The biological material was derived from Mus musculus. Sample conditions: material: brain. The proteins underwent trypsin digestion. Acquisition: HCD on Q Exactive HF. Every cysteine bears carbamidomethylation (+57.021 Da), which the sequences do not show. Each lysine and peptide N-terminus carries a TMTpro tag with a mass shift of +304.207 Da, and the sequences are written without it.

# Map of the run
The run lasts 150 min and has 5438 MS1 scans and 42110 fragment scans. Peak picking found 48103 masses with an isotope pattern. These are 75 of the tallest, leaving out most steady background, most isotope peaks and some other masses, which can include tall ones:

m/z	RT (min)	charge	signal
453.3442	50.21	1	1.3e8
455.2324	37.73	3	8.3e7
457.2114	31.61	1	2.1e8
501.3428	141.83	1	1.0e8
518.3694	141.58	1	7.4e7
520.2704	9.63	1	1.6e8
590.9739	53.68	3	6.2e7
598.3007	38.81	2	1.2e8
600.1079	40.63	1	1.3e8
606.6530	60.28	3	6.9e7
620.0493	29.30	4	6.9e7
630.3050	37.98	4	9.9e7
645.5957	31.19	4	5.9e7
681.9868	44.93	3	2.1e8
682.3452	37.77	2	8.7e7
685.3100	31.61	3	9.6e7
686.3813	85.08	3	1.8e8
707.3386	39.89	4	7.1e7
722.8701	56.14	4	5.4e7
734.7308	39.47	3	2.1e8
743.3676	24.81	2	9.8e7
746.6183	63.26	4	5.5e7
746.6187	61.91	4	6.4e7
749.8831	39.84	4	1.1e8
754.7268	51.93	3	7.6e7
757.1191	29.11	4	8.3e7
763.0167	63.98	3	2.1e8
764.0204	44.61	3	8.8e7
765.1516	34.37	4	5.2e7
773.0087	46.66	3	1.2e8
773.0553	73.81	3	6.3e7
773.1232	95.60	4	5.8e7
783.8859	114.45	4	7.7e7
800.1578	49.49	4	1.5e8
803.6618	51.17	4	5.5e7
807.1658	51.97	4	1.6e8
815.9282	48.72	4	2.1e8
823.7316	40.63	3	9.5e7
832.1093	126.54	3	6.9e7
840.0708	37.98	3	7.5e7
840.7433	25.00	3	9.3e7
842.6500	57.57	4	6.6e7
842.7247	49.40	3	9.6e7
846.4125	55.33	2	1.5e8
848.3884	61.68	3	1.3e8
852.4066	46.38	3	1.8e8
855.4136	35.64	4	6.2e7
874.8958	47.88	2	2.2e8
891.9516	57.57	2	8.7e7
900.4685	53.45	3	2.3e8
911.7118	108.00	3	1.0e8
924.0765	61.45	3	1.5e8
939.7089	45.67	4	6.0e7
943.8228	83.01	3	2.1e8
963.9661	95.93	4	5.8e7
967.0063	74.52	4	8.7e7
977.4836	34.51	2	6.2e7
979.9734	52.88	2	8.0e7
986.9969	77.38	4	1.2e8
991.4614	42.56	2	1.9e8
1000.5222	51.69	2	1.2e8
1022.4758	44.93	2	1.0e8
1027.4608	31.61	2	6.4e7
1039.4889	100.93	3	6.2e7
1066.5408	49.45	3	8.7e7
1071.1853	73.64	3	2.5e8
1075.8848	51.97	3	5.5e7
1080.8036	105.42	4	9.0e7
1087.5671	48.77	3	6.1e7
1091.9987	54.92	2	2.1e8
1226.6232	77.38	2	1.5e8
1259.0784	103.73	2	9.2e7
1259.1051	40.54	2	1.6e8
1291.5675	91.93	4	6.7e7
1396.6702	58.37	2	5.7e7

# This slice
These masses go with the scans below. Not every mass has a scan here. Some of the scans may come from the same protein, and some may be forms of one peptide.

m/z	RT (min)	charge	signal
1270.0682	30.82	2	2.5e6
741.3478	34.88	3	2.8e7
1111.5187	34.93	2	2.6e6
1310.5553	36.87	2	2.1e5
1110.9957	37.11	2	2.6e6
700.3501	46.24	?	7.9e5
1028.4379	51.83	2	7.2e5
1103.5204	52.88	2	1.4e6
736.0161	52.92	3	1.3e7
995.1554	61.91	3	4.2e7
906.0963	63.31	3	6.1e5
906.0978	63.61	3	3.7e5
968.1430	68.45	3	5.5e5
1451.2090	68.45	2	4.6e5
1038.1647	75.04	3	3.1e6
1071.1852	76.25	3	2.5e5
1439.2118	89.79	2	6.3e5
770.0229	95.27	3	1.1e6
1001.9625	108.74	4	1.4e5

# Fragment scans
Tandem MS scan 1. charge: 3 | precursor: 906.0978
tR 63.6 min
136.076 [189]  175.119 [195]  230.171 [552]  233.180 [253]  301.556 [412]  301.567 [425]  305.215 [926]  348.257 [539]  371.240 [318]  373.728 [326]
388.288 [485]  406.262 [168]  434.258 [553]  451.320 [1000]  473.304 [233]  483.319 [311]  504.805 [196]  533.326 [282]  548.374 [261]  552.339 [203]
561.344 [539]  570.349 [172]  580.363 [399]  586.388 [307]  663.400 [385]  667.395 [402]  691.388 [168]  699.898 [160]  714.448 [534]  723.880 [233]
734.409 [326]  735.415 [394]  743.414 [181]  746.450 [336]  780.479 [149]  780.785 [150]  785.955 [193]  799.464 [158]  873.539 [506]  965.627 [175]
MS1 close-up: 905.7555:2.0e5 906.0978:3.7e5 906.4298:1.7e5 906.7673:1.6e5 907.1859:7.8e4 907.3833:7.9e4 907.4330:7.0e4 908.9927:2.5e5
ID: EVKSS[+79.9663]PS[+79.9663]ES[+79.9663]PLM[+15.9949]EK
ID confidence: about even
Other contenders: EVKS[+79.9663]SPS[+79.9663]ES[+79.9663]PLM[+15.9949]EK (less likely)
From: Sodium-dependent phosphate transporter 1 (Slc20a1, Q61609), if the peptide is right
Annotated peaks, taking the likeliest candidate: 305.215 is cleaved tag, 406.262 is a1, 434.258 is b1, 451.320 is y1, 483.319 is b3++, 533.326 is b2, 561.344 is b5-H3PO4++, 580.363 is y2, 663.400 is y3-CH4SO, 873.539 is y5-CH4SO, 965.627 is b3

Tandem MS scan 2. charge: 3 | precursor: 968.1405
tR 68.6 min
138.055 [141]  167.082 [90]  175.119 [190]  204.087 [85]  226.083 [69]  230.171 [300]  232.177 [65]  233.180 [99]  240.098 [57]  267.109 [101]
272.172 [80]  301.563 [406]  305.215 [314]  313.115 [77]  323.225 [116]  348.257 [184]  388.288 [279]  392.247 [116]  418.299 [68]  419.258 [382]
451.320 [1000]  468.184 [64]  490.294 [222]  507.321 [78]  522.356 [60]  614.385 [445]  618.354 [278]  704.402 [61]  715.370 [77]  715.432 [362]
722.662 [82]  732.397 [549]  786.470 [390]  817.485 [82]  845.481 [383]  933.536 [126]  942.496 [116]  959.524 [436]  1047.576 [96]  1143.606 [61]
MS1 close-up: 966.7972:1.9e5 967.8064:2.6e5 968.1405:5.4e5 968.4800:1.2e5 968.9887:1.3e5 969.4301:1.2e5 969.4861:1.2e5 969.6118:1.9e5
ID: NAQNINPSSS[+79.9663]QNSQNFATYK via the M+1 peak
ID confidence: less likely
Other contenders: NAQNINPSSSQNS[+79.9663]QNFATYK via the M+1 peak (less likely); NAQNINPSS[+79.9663]SQNSQNFATYK via the M+1 peak (less likely); NAQNINPS[+79.9663]SSQNSQNFATYK via the M+1 peak (less likely)
From: Glutamate receptor 2 (Gria2, P23819)
Annotated peaks, taking the likeliest candidate: 305.215 is cleaved tag, 419.258 is b1, 451.320 is y1, 490.294 is b2, 614.385 is y2, 618.354 is b3, 704.402 is a4, 715.370 is b4-NH3, 715.432 is y3, 732.397 is b4, 786.470 is y4, 817.485 is a5, 845.481 is b5, 933.536 is y5, 942.496 is b6-NH3, 959.524 is b6, 1047.576 is y6, 1143.606 is b8

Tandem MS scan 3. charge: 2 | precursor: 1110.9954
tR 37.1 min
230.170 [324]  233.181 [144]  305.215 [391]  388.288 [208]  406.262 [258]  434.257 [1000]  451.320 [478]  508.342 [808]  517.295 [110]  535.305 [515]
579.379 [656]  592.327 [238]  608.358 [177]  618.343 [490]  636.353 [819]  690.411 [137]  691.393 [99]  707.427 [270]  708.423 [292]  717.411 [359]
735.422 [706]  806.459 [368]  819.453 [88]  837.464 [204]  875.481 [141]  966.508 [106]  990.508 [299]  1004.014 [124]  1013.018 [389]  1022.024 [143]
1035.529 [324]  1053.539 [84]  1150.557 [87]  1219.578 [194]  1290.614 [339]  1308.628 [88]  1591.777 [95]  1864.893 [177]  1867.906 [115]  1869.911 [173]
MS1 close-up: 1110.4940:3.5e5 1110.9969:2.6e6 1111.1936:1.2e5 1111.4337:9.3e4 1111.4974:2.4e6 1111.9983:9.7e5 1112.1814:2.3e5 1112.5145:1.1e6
ID: ETTVAS[+79.9663]DS[+79.9663]EEEAGK
ID confidence: almost certain
From: Protein IWS1 homolog (Iws1, Q8C1D8)
Annotated peaks: 305.215 is cleaved tag, 406.262 is a1, 434.257 is b1, 451.320 is y1, 508.342 is y2, 517.295 is b2-H2O, 535.305 is b2, 579.379 is y3, 608.358 is a3, 618.343 is b3-H2O, 636.353 is b3, 690.411 is y4-H2O, 691.393 is y4-NH3, 707.427 is a4, 708.423 is y4, 717.411 is b4-H2O, 735.422 is b4, 806.459 is b5, 819.453 is y5-H2O, 837.464 is y5, 875.481 is b6-H3PO4, 966.508 is y6, 990.508 is b7-H3PO4, 1035.529 is y7-H3PO4, 1150.557 is y8-H3PO4

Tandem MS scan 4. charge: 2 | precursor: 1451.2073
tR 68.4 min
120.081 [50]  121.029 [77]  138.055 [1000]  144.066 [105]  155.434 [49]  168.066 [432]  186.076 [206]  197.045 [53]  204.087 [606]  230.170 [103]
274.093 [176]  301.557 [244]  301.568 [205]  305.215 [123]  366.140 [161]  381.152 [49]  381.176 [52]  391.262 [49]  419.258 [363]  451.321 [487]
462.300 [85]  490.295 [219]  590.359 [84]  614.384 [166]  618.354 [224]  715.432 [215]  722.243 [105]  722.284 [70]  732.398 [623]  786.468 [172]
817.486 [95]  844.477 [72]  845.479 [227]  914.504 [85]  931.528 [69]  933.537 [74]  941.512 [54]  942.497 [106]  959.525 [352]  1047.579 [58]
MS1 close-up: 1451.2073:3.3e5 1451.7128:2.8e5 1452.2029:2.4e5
ID: NAQNINPS[+79.9663]SSQNSQNFATYK
ID confidence: less likely
Other contenders: NAQNINPSSSQNS[+79.9663]QNFATYK (less likely); NAQNINPSSS[+79.9663]QNSQNFATYK (less likely); NAQNINPSS[+79.9663]SQNSQNFATYK (less likely)
From: Glutamate receptor 2 (Gria2, P23819)
Annotated peaks, taking the likeliest candidate: 120.081 is immonium F, 305.215 is cleaved tag, 391.262 is a1, 419.258 is b1, 451.321 is y1, 462.300 is a2, 490.295 is b2, 590.359 is a3, 614.384 is y2, 618.354 is b3, 715.432 is y3, 732.398 is b4, 786.468 is y4, 817.486 is a5, 845.479 is b5, 931.528 is a6, 933.537 is y5, 941.512 is b6-H2O, 942.497 is b6-NH3, 959.525 is b6, 1047.579 is y6

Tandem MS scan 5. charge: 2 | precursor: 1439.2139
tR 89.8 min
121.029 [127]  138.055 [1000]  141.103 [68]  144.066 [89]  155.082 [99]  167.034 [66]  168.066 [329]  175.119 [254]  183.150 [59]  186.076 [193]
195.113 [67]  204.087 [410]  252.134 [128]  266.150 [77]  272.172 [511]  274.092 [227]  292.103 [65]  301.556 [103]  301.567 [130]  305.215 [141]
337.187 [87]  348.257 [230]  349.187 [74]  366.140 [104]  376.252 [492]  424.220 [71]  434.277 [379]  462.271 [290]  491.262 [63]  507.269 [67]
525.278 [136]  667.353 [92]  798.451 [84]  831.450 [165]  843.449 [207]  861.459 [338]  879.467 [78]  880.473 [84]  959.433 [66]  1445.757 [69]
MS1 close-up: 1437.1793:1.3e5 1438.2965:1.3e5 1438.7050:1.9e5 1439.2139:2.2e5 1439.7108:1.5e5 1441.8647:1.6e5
ID: APPGPLPPAAS[+79.9663]PGPPAASPPAAPSS[+79.9663]PR via the M+1 peak
ID confidence: less likely
Other contenders: APPGPLPPAASPGPPAAS[+79.9663]PPAAPSS[+79.9663]PR via the M+1 peak (less likely)
From: Potassium/sodium hyperpolarization-activated cyclic nucleotide-gated channel 2 (Hcn2, O88703), if the peptide is right
Annotated peaks, taking the likeliest candidate: 175.119 is y1, 252.134 is int. PPG, 266.150 is int. PPA, 272.172 is y2, 305.215 is cleaved tag, 337.187 is int. PPAA, 348.257 is a1, 349.187 is int. PPGP, 376.252 is b1, 424.220 is int. PPAAS, 462.271 is int. PPGPL, 491.262 is int. PGPPAA, 525.278 is y5-H3PO4, 667.353 is y7-H3PO4, 861.459 is y9-H3PO4, 959.433 is y9

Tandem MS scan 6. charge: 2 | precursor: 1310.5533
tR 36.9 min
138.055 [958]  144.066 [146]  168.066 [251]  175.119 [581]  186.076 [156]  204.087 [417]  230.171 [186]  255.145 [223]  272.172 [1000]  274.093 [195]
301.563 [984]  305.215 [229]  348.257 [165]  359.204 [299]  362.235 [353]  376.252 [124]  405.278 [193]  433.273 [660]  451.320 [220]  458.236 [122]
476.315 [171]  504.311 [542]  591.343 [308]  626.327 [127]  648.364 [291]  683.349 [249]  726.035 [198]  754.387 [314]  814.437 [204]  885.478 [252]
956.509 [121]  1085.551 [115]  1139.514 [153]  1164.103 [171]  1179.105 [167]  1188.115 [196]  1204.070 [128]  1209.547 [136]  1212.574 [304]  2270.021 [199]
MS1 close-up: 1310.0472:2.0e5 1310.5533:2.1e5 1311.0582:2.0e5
ID: GAASGPS[+79.9663]AAEEAGS[+79.9663]EEAGPAGEPR via the M+1 peak
ID confidence: almost certain
From: Potassium/sodium hyperpolarization-activated cyclic nucleotide-gated channel 2 (Hcn2, O88703)
Annotated peaks: 175.119 is y1, 255.145 is y2-NH3, 272.172 is y2, 305.215 is cleaved tag, 362.235 is b1, 405.278 is a2, 433.273 is b2, 458.236 is y4, 476.315 is a3, 504.311 is b3, 591.343 is b4, 626.327 is y6, 648.364 is b5, 683.349 is y7, 754.387 is y8, 814.437 is b7-H3PO4, 885.478 is b8-H3PO4, 956.509 is b9-H3PO4, 1085.551 is b10-H3PO4, 1209.547 is y13-H3PO4

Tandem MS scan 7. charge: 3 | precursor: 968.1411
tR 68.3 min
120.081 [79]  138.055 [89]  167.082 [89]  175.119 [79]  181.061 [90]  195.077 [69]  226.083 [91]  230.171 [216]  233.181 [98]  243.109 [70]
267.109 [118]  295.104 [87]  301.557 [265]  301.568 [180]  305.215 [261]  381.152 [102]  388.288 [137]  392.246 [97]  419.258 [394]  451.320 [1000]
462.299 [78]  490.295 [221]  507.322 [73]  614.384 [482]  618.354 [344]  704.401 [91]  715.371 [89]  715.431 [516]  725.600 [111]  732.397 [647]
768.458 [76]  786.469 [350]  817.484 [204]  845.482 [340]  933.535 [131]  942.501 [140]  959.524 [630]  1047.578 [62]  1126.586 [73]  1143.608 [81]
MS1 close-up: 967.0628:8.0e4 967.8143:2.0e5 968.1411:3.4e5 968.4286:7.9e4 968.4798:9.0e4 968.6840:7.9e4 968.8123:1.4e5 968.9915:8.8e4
ID: NAQNINPSSS[+79.9663]QNSQNFATYK via the M+1 peak
ID confidence: about even
Other contenders: NAQNINPSSSQNS[+79.9663]QNFATYK via the M+1 peak (less likely); NAQNINPSS[+79.9663]SQNSQNFATYK via the M+1 peak (less likely)
From: Glutamate receptor 2 (Gria2, P23819)
Annotated peaks, taking the likeliest candidate: 120.081 is immonium F, 243.109 is int. QN, 305.215 is cleaved tag, 419.258 is b1, 451.320 is y1, 462.299 is a2, 490.295 is b2, 614.384 is y2, 618.354 is b3, 704.401 is a4, 715.371 is b4-NH3, 715.431 is y3, 732.397 is b4, 768.458 is y4-H2O, 786.469 is y4, 817.484 is a5, 845.482 is b5, 933.535 is y5, 942.501 is b6-NH3, 959.524 is b6, 1047.578 is y6, 1126.586 is b8-NH3, 1143.608 is b8

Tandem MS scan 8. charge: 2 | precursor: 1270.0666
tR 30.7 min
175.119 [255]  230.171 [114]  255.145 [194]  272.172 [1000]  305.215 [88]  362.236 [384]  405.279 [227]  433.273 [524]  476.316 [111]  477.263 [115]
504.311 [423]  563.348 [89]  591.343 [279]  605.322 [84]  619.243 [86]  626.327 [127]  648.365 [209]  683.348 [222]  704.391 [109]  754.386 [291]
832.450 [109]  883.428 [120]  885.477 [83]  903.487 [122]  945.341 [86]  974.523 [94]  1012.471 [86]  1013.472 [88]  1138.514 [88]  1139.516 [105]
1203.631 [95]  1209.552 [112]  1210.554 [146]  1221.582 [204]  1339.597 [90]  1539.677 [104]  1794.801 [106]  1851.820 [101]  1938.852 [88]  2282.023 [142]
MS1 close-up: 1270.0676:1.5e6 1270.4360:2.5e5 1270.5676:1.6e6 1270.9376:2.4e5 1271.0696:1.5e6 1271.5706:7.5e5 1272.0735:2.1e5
ID: GAASGPSAAEEAGS[+79.9663]EEAGPAGEPR
ID confidence: almost certain
From: Potassium/sodium hyperpolarization-activated cyclic nucleotide-gated channel 2 (Hcn2, O88703)
Annotated peaks: 175.119 is y1, 255.145 is y2-NH3, 272.172 is y2, 305.215 is cleaved tag, 362.236 is b1, 405.279 is a2, 433.273 is b2, 476.316 is a3, 504.311 is b3, 563.348 is a4, 591.343 is b4, 626.327 is y6, 648.365 is b5, 683.348 is y7, 754.386 is y8, 832.450 is b7, 883.428 is y9, 885.477 is b8-H2O, 903.487 is b8, 974.523 is b9, 1012.471 is y10, 1013.472 is y10 13C, 1138.514 is y12-H3PO4, 1139.516 is y12-H3PO4 13C, 1209.552 is y13-H3PO4, 1210.554 is y13-H3PO4 13C

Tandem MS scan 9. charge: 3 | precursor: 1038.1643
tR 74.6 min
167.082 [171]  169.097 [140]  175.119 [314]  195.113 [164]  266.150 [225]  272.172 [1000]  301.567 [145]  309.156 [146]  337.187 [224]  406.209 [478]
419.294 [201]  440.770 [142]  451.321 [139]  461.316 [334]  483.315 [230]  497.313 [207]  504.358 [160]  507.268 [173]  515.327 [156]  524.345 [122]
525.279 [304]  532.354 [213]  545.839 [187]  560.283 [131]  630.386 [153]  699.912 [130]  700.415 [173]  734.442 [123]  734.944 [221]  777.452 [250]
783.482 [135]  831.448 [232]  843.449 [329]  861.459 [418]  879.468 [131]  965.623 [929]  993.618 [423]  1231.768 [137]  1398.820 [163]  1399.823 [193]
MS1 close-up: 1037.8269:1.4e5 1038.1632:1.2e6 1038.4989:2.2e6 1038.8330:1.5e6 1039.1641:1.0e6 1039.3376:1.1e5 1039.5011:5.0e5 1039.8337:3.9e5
ID: RAPPGPLPPAAS[+79.9663]PGPPAAS[+79.9663]PPAAPSS[+79.9663]PR
ID confidence: more likely than not
Other contenders: RAPPGPLPPAAS[+79.9663]PGPPAAS[+79.9663]PPAAPS[+79.9663]SPR (less likely)
From: Potassium/sodium hyperpolarization-activated cyclic nucleotide-gated channel 2 (Hcn2, O88703)
Annotated peaks, taking the likeliest candidate: 169.097 is int. AP, 175.119 is y1, 195.113 is int. PP, 266.150 is int. APP, 272.172 is y2, 337.187 is int. PPAA, 440.770 is b6++, 461.316 is b1, 497.313 is b7++, 504.358 is a2, 515.327 is b2-NH3, 525.279 is y5-H3PO4, 532.354 is b2, 545.839 is b8++, 699.912 is b12-H3PO4++, 700.415 is b12-H3PO4++ 13C, 783.482 is b5, 861.459 is y9-H3PO4, 965.623 is a7, 993.618 is b7, 1398.820 is b12-H3PO4, 1399.823 is b12-H3PO4 13C

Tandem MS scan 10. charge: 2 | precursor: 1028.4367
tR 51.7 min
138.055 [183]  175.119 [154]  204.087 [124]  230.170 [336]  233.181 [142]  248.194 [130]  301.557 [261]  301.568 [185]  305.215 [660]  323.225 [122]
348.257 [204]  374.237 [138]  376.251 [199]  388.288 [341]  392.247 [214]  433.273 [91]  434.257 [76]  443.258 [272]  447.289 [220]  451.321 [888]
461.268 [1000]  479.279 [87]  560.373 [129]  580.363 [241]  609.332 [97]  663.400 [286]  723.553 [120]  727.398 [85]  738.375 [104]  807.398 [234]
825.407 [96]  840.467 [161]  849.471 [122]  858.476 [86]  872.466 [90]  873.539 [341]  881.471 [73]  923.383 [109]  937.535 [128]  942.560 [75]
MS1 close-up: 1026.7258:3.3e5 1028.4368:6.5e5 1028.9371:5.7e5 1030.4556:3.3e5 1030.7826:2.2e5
ID: SS[+79.9663]PS[+79.9663]ES[+79.9663]PLM[+15.9949]EK
ID confidence: more likely than not
From: Sodium-dependent phosphate transporter 1 (Slc20a1, Q61609), if the peptide is right
Annotated peaks: 305.215 is cleaved tag, 392.247 is b1, 451.321 is y1, 461.268 is b2-H3PO4, 580.363 is y2, 663.400 is y3-CH4SO, 727.398 is y3, 873.539 is y5-CH4SO, 937.535 is y5

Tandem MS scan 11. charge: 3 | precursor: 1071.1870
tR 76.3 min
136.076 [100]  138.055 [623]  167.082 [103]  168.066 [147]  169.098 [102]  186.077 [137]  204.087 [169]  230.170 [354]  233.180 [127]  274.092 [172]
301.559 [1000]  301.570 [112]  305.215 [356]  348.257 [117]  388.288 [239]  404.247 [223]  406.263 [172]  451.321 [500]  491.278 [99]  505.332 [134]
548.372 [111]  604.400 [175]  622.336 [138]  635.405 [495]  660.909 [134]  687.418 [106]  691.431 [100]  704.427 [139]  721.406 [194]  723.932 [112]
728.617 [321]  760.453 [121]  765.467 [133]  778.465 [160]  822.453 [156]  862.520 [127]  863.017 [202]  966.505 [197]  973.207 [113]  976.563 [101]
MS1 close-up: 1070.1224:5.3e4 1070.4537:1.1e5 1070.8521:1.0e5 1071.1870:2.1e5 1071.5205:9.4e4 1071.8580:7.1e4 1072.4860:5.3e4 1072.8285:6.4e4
ID: TESVTSGPLS[+79.9663]PEGS[+79.9663]PSKS[+79.9663]PSK
ID confidence: more likely than not
From: Beta-adducin (Add2, Q9QYB8), if the peptide is right
Annotated peaks: 305.215 is cleaved tag, 406.263 is b1, 451.321 is y1, 622.336 is b3, 635.405 is y3, 660.909 is y7-H3PO4++, 704.427 is y4-H3PO4, 721.406 is b4, 822.453 is b5, 966.505 is b7

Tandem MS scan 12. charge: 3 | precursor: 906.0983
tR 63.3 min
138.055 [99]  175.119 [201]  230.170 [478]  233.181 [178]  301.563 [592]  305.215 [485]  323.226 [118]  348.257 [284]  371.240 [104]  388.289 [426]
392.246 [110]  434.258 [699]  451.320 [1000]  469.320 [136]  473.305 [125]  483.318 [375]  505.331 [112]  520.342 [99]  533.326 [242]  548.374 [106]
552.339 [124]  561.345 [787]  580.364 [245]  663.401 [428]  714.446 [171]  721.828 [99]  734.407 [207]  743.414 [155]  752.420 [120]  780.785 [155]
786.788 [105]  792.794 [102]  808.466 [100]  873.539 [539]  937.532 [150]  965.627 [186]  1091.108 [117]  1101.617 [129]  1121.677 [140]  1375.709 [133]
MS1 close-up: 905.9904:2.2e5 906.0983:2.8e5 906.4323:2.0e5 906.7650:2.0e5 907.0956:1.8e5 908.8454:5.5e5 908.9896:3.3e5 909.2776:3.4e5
ID: EVKSS[+79.9663]PS[+79.9663]ES[+79.9663]PLM[+15.9949]EK
ID confidence: more likely than not
Other contenders: EVKS[+79.9663]SPS[+79.9663]ES[+79.9663]PLM[+15.9949]EK (less likely)
From: Sodium-dependent phosphate transporter 1 (Slc20a1, Q61609), if the peptide is right
Annotated peaks, taking the likeliest candidate: 305.215 is cleaved tag, 434.258 is b1, 451.320 is y1, 483.318 is b3++, 505.331 is a2, 533.326 is b2, 561.345 is b5-H3PO4++, 580.364 is y2, 663.401 is y3-CH4SO, 873.539 is y5-CH4SO, 937.532 is y5, 965.627 is b3, 1121.677 is b5-H3PO4

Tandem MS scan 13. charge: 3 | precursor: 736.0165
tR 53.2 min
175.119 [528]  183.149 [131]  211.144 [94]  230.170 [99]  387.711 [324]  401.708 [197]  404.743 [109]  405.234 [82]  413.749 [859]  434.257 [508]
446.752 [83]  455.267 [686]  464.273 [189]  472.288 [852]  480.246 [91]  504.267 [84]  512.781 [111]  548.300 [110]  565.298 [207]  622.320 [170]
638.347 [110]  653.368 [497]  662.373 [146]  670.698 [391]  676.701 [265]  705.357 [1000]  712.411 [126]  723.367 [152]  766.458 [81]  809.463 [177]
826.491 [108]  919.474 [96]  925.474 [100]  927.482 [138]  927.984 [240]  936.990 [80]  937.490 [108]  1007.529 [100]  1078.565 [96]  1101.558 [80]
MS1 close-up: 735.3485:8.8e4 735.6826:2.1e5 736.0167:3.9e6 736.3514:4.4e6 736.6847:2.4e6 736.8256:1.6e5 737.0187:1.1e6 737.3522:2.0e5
ID: EMGT[+79.9663]PLADT[+79.9663]PTRPVTR
ID confidence: almost certain
From: Dihydropyrimidinase-related protein 5 (Dpysl5, Q9EQF6)
Annotated peaks: 175.119 is y1, 183.149 is int. PL-CO, 211.144 is int. PL, 404.743 is y7-H2O++, 405.234 is y7-NH3++, 413.749 is y7++, 434.257 is b1, 472.288 is y4, 512.781 is y9-H3PO4++, 548.300 is y10-H3PO4++, 565.298 is b2, 622.320 is b3, 653.368 is y12-H3PO4++, 705.357 is b4-H3PO4, 712.411 is y6-NH3, 809.463 is y7-NH3, 826.491 is y7, 1101.558 is b8-H3PO4

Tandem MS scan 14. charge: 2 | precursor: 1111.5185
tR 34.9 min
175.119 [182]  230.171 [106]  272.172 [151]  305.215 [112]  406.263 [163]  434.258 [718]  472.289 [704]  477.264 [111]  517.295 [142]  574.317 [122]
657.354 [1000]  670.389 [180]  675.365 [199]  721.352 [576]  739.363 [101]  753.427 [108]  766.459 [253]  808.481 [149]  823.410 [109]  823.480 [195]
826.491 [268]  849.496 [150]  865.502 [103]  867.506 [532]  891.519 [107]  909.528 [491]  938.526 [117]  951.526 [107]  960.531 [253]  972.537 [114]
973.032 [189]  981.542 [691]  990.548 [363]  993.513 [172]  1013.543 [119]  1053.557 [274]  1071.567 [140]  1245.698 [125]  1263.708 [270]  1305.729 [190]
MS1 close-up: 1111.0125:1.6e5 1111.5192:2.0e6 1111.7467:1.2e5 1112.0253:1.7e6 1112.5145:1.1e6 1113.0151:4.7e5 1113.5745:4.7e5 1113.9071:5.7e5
Against scan 13, this peptide measures about 15.99 Da heavier. Shared peaks include that scan's b1, y1, y4 and y7.
ID: EM[+15.9949]GT[+79.9663]PLADT[+79.9663]PTRPVTR
ID confidence: highly likely
Other contenders: EM[+15.9949]GT[+79.9663]PLADTPT[+79.9663]RPVTR (less likely)
From: Dihydropyrimidinase-related protein 5 (Dpysl5, Q9EQF6)
Annotated peaks, taking the likeliest candidate: 175.119 is y1, 305.215 is cleaved tag, 406.263 is a1, 434.258 is b1, 472.289 is y4, 517.295 is b2-CH4SO, 574.317 is b3-CH4SO, 721.352 is b4-H3PO4, 808.481 is y7-H2O, 826.491 is y7, 909.528 is y8-H3PO4, 1305.729 is y12-H3PO4

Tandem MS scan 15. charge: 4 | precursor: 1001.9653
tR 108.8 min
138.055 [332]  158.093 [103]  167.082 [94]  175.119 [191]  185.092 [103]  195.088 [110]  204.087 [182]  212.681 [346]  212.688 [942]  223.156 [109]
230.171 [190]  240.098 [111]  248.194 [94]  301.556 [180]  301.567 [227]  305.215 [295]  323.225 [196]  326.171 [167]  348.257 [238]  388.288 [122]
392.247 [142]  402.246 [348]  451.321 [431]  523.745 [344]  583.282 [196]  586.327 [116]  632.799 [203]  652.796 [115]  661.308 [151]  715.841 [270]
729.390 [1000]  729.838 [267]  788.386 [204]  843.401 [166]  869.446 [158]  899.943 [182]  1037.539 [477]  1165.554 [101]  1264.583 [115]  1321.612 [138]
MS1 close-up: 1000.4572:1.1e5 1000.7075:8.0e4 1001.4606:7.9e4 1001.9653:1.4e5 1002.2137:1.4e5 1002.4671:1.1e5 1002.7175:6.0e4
ID: SGHSDSNGFAGHINLPDLVQQSHS[+79.9663]PAGT[+79.9663]PTEGLGR
ID confidence: more likely than not
Other contenders: SGHSDSNGFAGHINLPDLVQQS[+79.9663]HSPAGT[+79.9663]PTEGLGR (less likely)
From: Traf2 and NCK-interacting protein kinase (Tnik, P83510)
Annotated peaks, taking the likeliest candidate: 158.093 is y1-NH3, 175.119 is y1, 195.088 is int. GH, 305.215 is cleaved tag, 326.171 is int. LPD, 392.247 is b1, 402.246 is y4, 523.745 is b8++, 586.327 is b3, 632.799 is b10++, 652.796 is b11-NH3++, 661.308 is b11++, 729.390 is y7, 729.838 is b12++, 788.386 is b5, 843.401 is b14++, 869.446 is y9-H3PO4, 899.943 is b15++, 1037.539 is y11-H3PO4, 1264.583 is b10, 1321.612 is b11

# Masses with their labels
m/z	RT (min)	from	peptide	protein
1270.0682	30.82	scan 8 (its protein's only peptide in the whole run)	GAASGPSAAEEAGS[+79.9663]EEAGPAGEPR	Hcn2 (rests on one peptide)
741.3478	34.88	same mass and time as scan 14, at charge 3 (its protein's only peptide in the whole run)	EM[+15.9949]GT[+79.9663]PLADT[+79.9663]PTRPVTR (site uncertain)	Dpysl5 (rests on one peptide)
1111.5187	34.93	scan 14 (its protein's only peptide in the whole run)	EM[+15.9949]GT[+79.9663]PLADT[+79.9663]PTRPVTR (site uncertain)	Dpysl5 (rests on one peptide)
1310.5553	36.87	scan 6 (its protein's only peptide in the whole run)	GAASGPS[+79.9663]AAEEAGS[+79.9663]EEAGPAGEPR via the M+1 peak	Hcn2 (rests on one peptide)
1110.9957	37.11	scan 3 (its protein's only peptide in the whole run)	ETTVAS[+79.9663]DS[+79.9663]EEEAGK	Iws1 (rests on one peptide)
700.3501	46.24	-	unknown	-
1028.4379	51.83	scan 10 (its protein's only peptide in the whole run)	SS[+79.9663]PS[+79.9663]ES[+79.9663]PLM[+15.9949]EK (uncertain)	Slc20a1, if the peptide is right (rests on one peptide)
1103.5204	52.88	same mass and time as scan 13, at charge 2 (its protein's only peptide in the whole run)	EMGT[+79.9663]PLADT[+79.9663]PTRPVTR	Dpysl5 (rests on one peptide)
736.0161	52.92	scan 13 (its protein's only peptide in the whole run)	EMGT[+79.9663]PLADT[+79.9663]PTRPVTR	Dpysl5 (rests on one peptide)
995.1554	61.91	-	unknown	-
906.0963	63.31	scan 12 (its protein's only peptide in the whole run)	EVKSS[+79.9663]PS[+79.9663]ES[+79.9663]PLM[+15.9949]EK (uncertain)	Slc20a1, if the peptide is right (rests on one peptide)
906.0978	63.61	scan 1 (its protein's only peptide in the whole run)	EVKSS[+79.9663]PS[+79.9663]ES[+79.9663]PLM[+15.9949]EK (uncertain)	Slc20a1, if the peptide is right (rests on one peptide)
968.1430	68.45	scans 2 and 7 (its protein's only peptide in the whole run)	NAQNINPSSS[+79.9663]QNSQNFATYK via the M+1 peak (site uncertain)	Gria2 (rests on one peptide)
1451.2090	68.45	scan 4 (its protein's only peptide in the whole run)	NAQNINPS[+79.9663]SSQNSQNFATYK (site uncertain)	Gria2 (rests on one peptide)
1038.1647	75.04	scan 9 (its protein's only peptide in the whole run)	RAPPGPLPPAAS[+79.9663]PGPPAAS[+79.9663]PPAAPSS[+79.9663]PR (site uncertain)	Hcn2 (rests on one peptide)
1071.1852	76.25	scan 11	TESVTSGPLS[+79.9663]PEGS[+79.9663]PSKS[+79.9663]PSK (uncertain)	Add2, if the peptide is right
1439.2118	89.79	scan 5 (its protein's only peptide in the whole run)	APPGPLPPAAS[+79.9663]PGPPAASPPAAPSS[+79.9663]PR via the M+1 peak (only a guess)	Hcn2, if the peptide is right (rests on one peptide)
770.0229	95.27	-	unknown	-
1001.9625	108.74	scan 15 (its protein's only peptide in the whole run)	SGHSDSNGFAGHINLPDLVQQSHS[+79.9663]PAGT[+79.9663]PTEGLGR (site uncertain)	Tnik (rests on one peptide)

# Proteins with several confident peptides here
- Scans 6, 8 and 9: 2 peptides of Potassium/sodium hyperpolarization-activated cyclic nucleotide-gated channel 2 (Hcn2, O88703). These scans cover residues 106-129 and 732-759 of its 863 residues. Scan 5 may belong here too.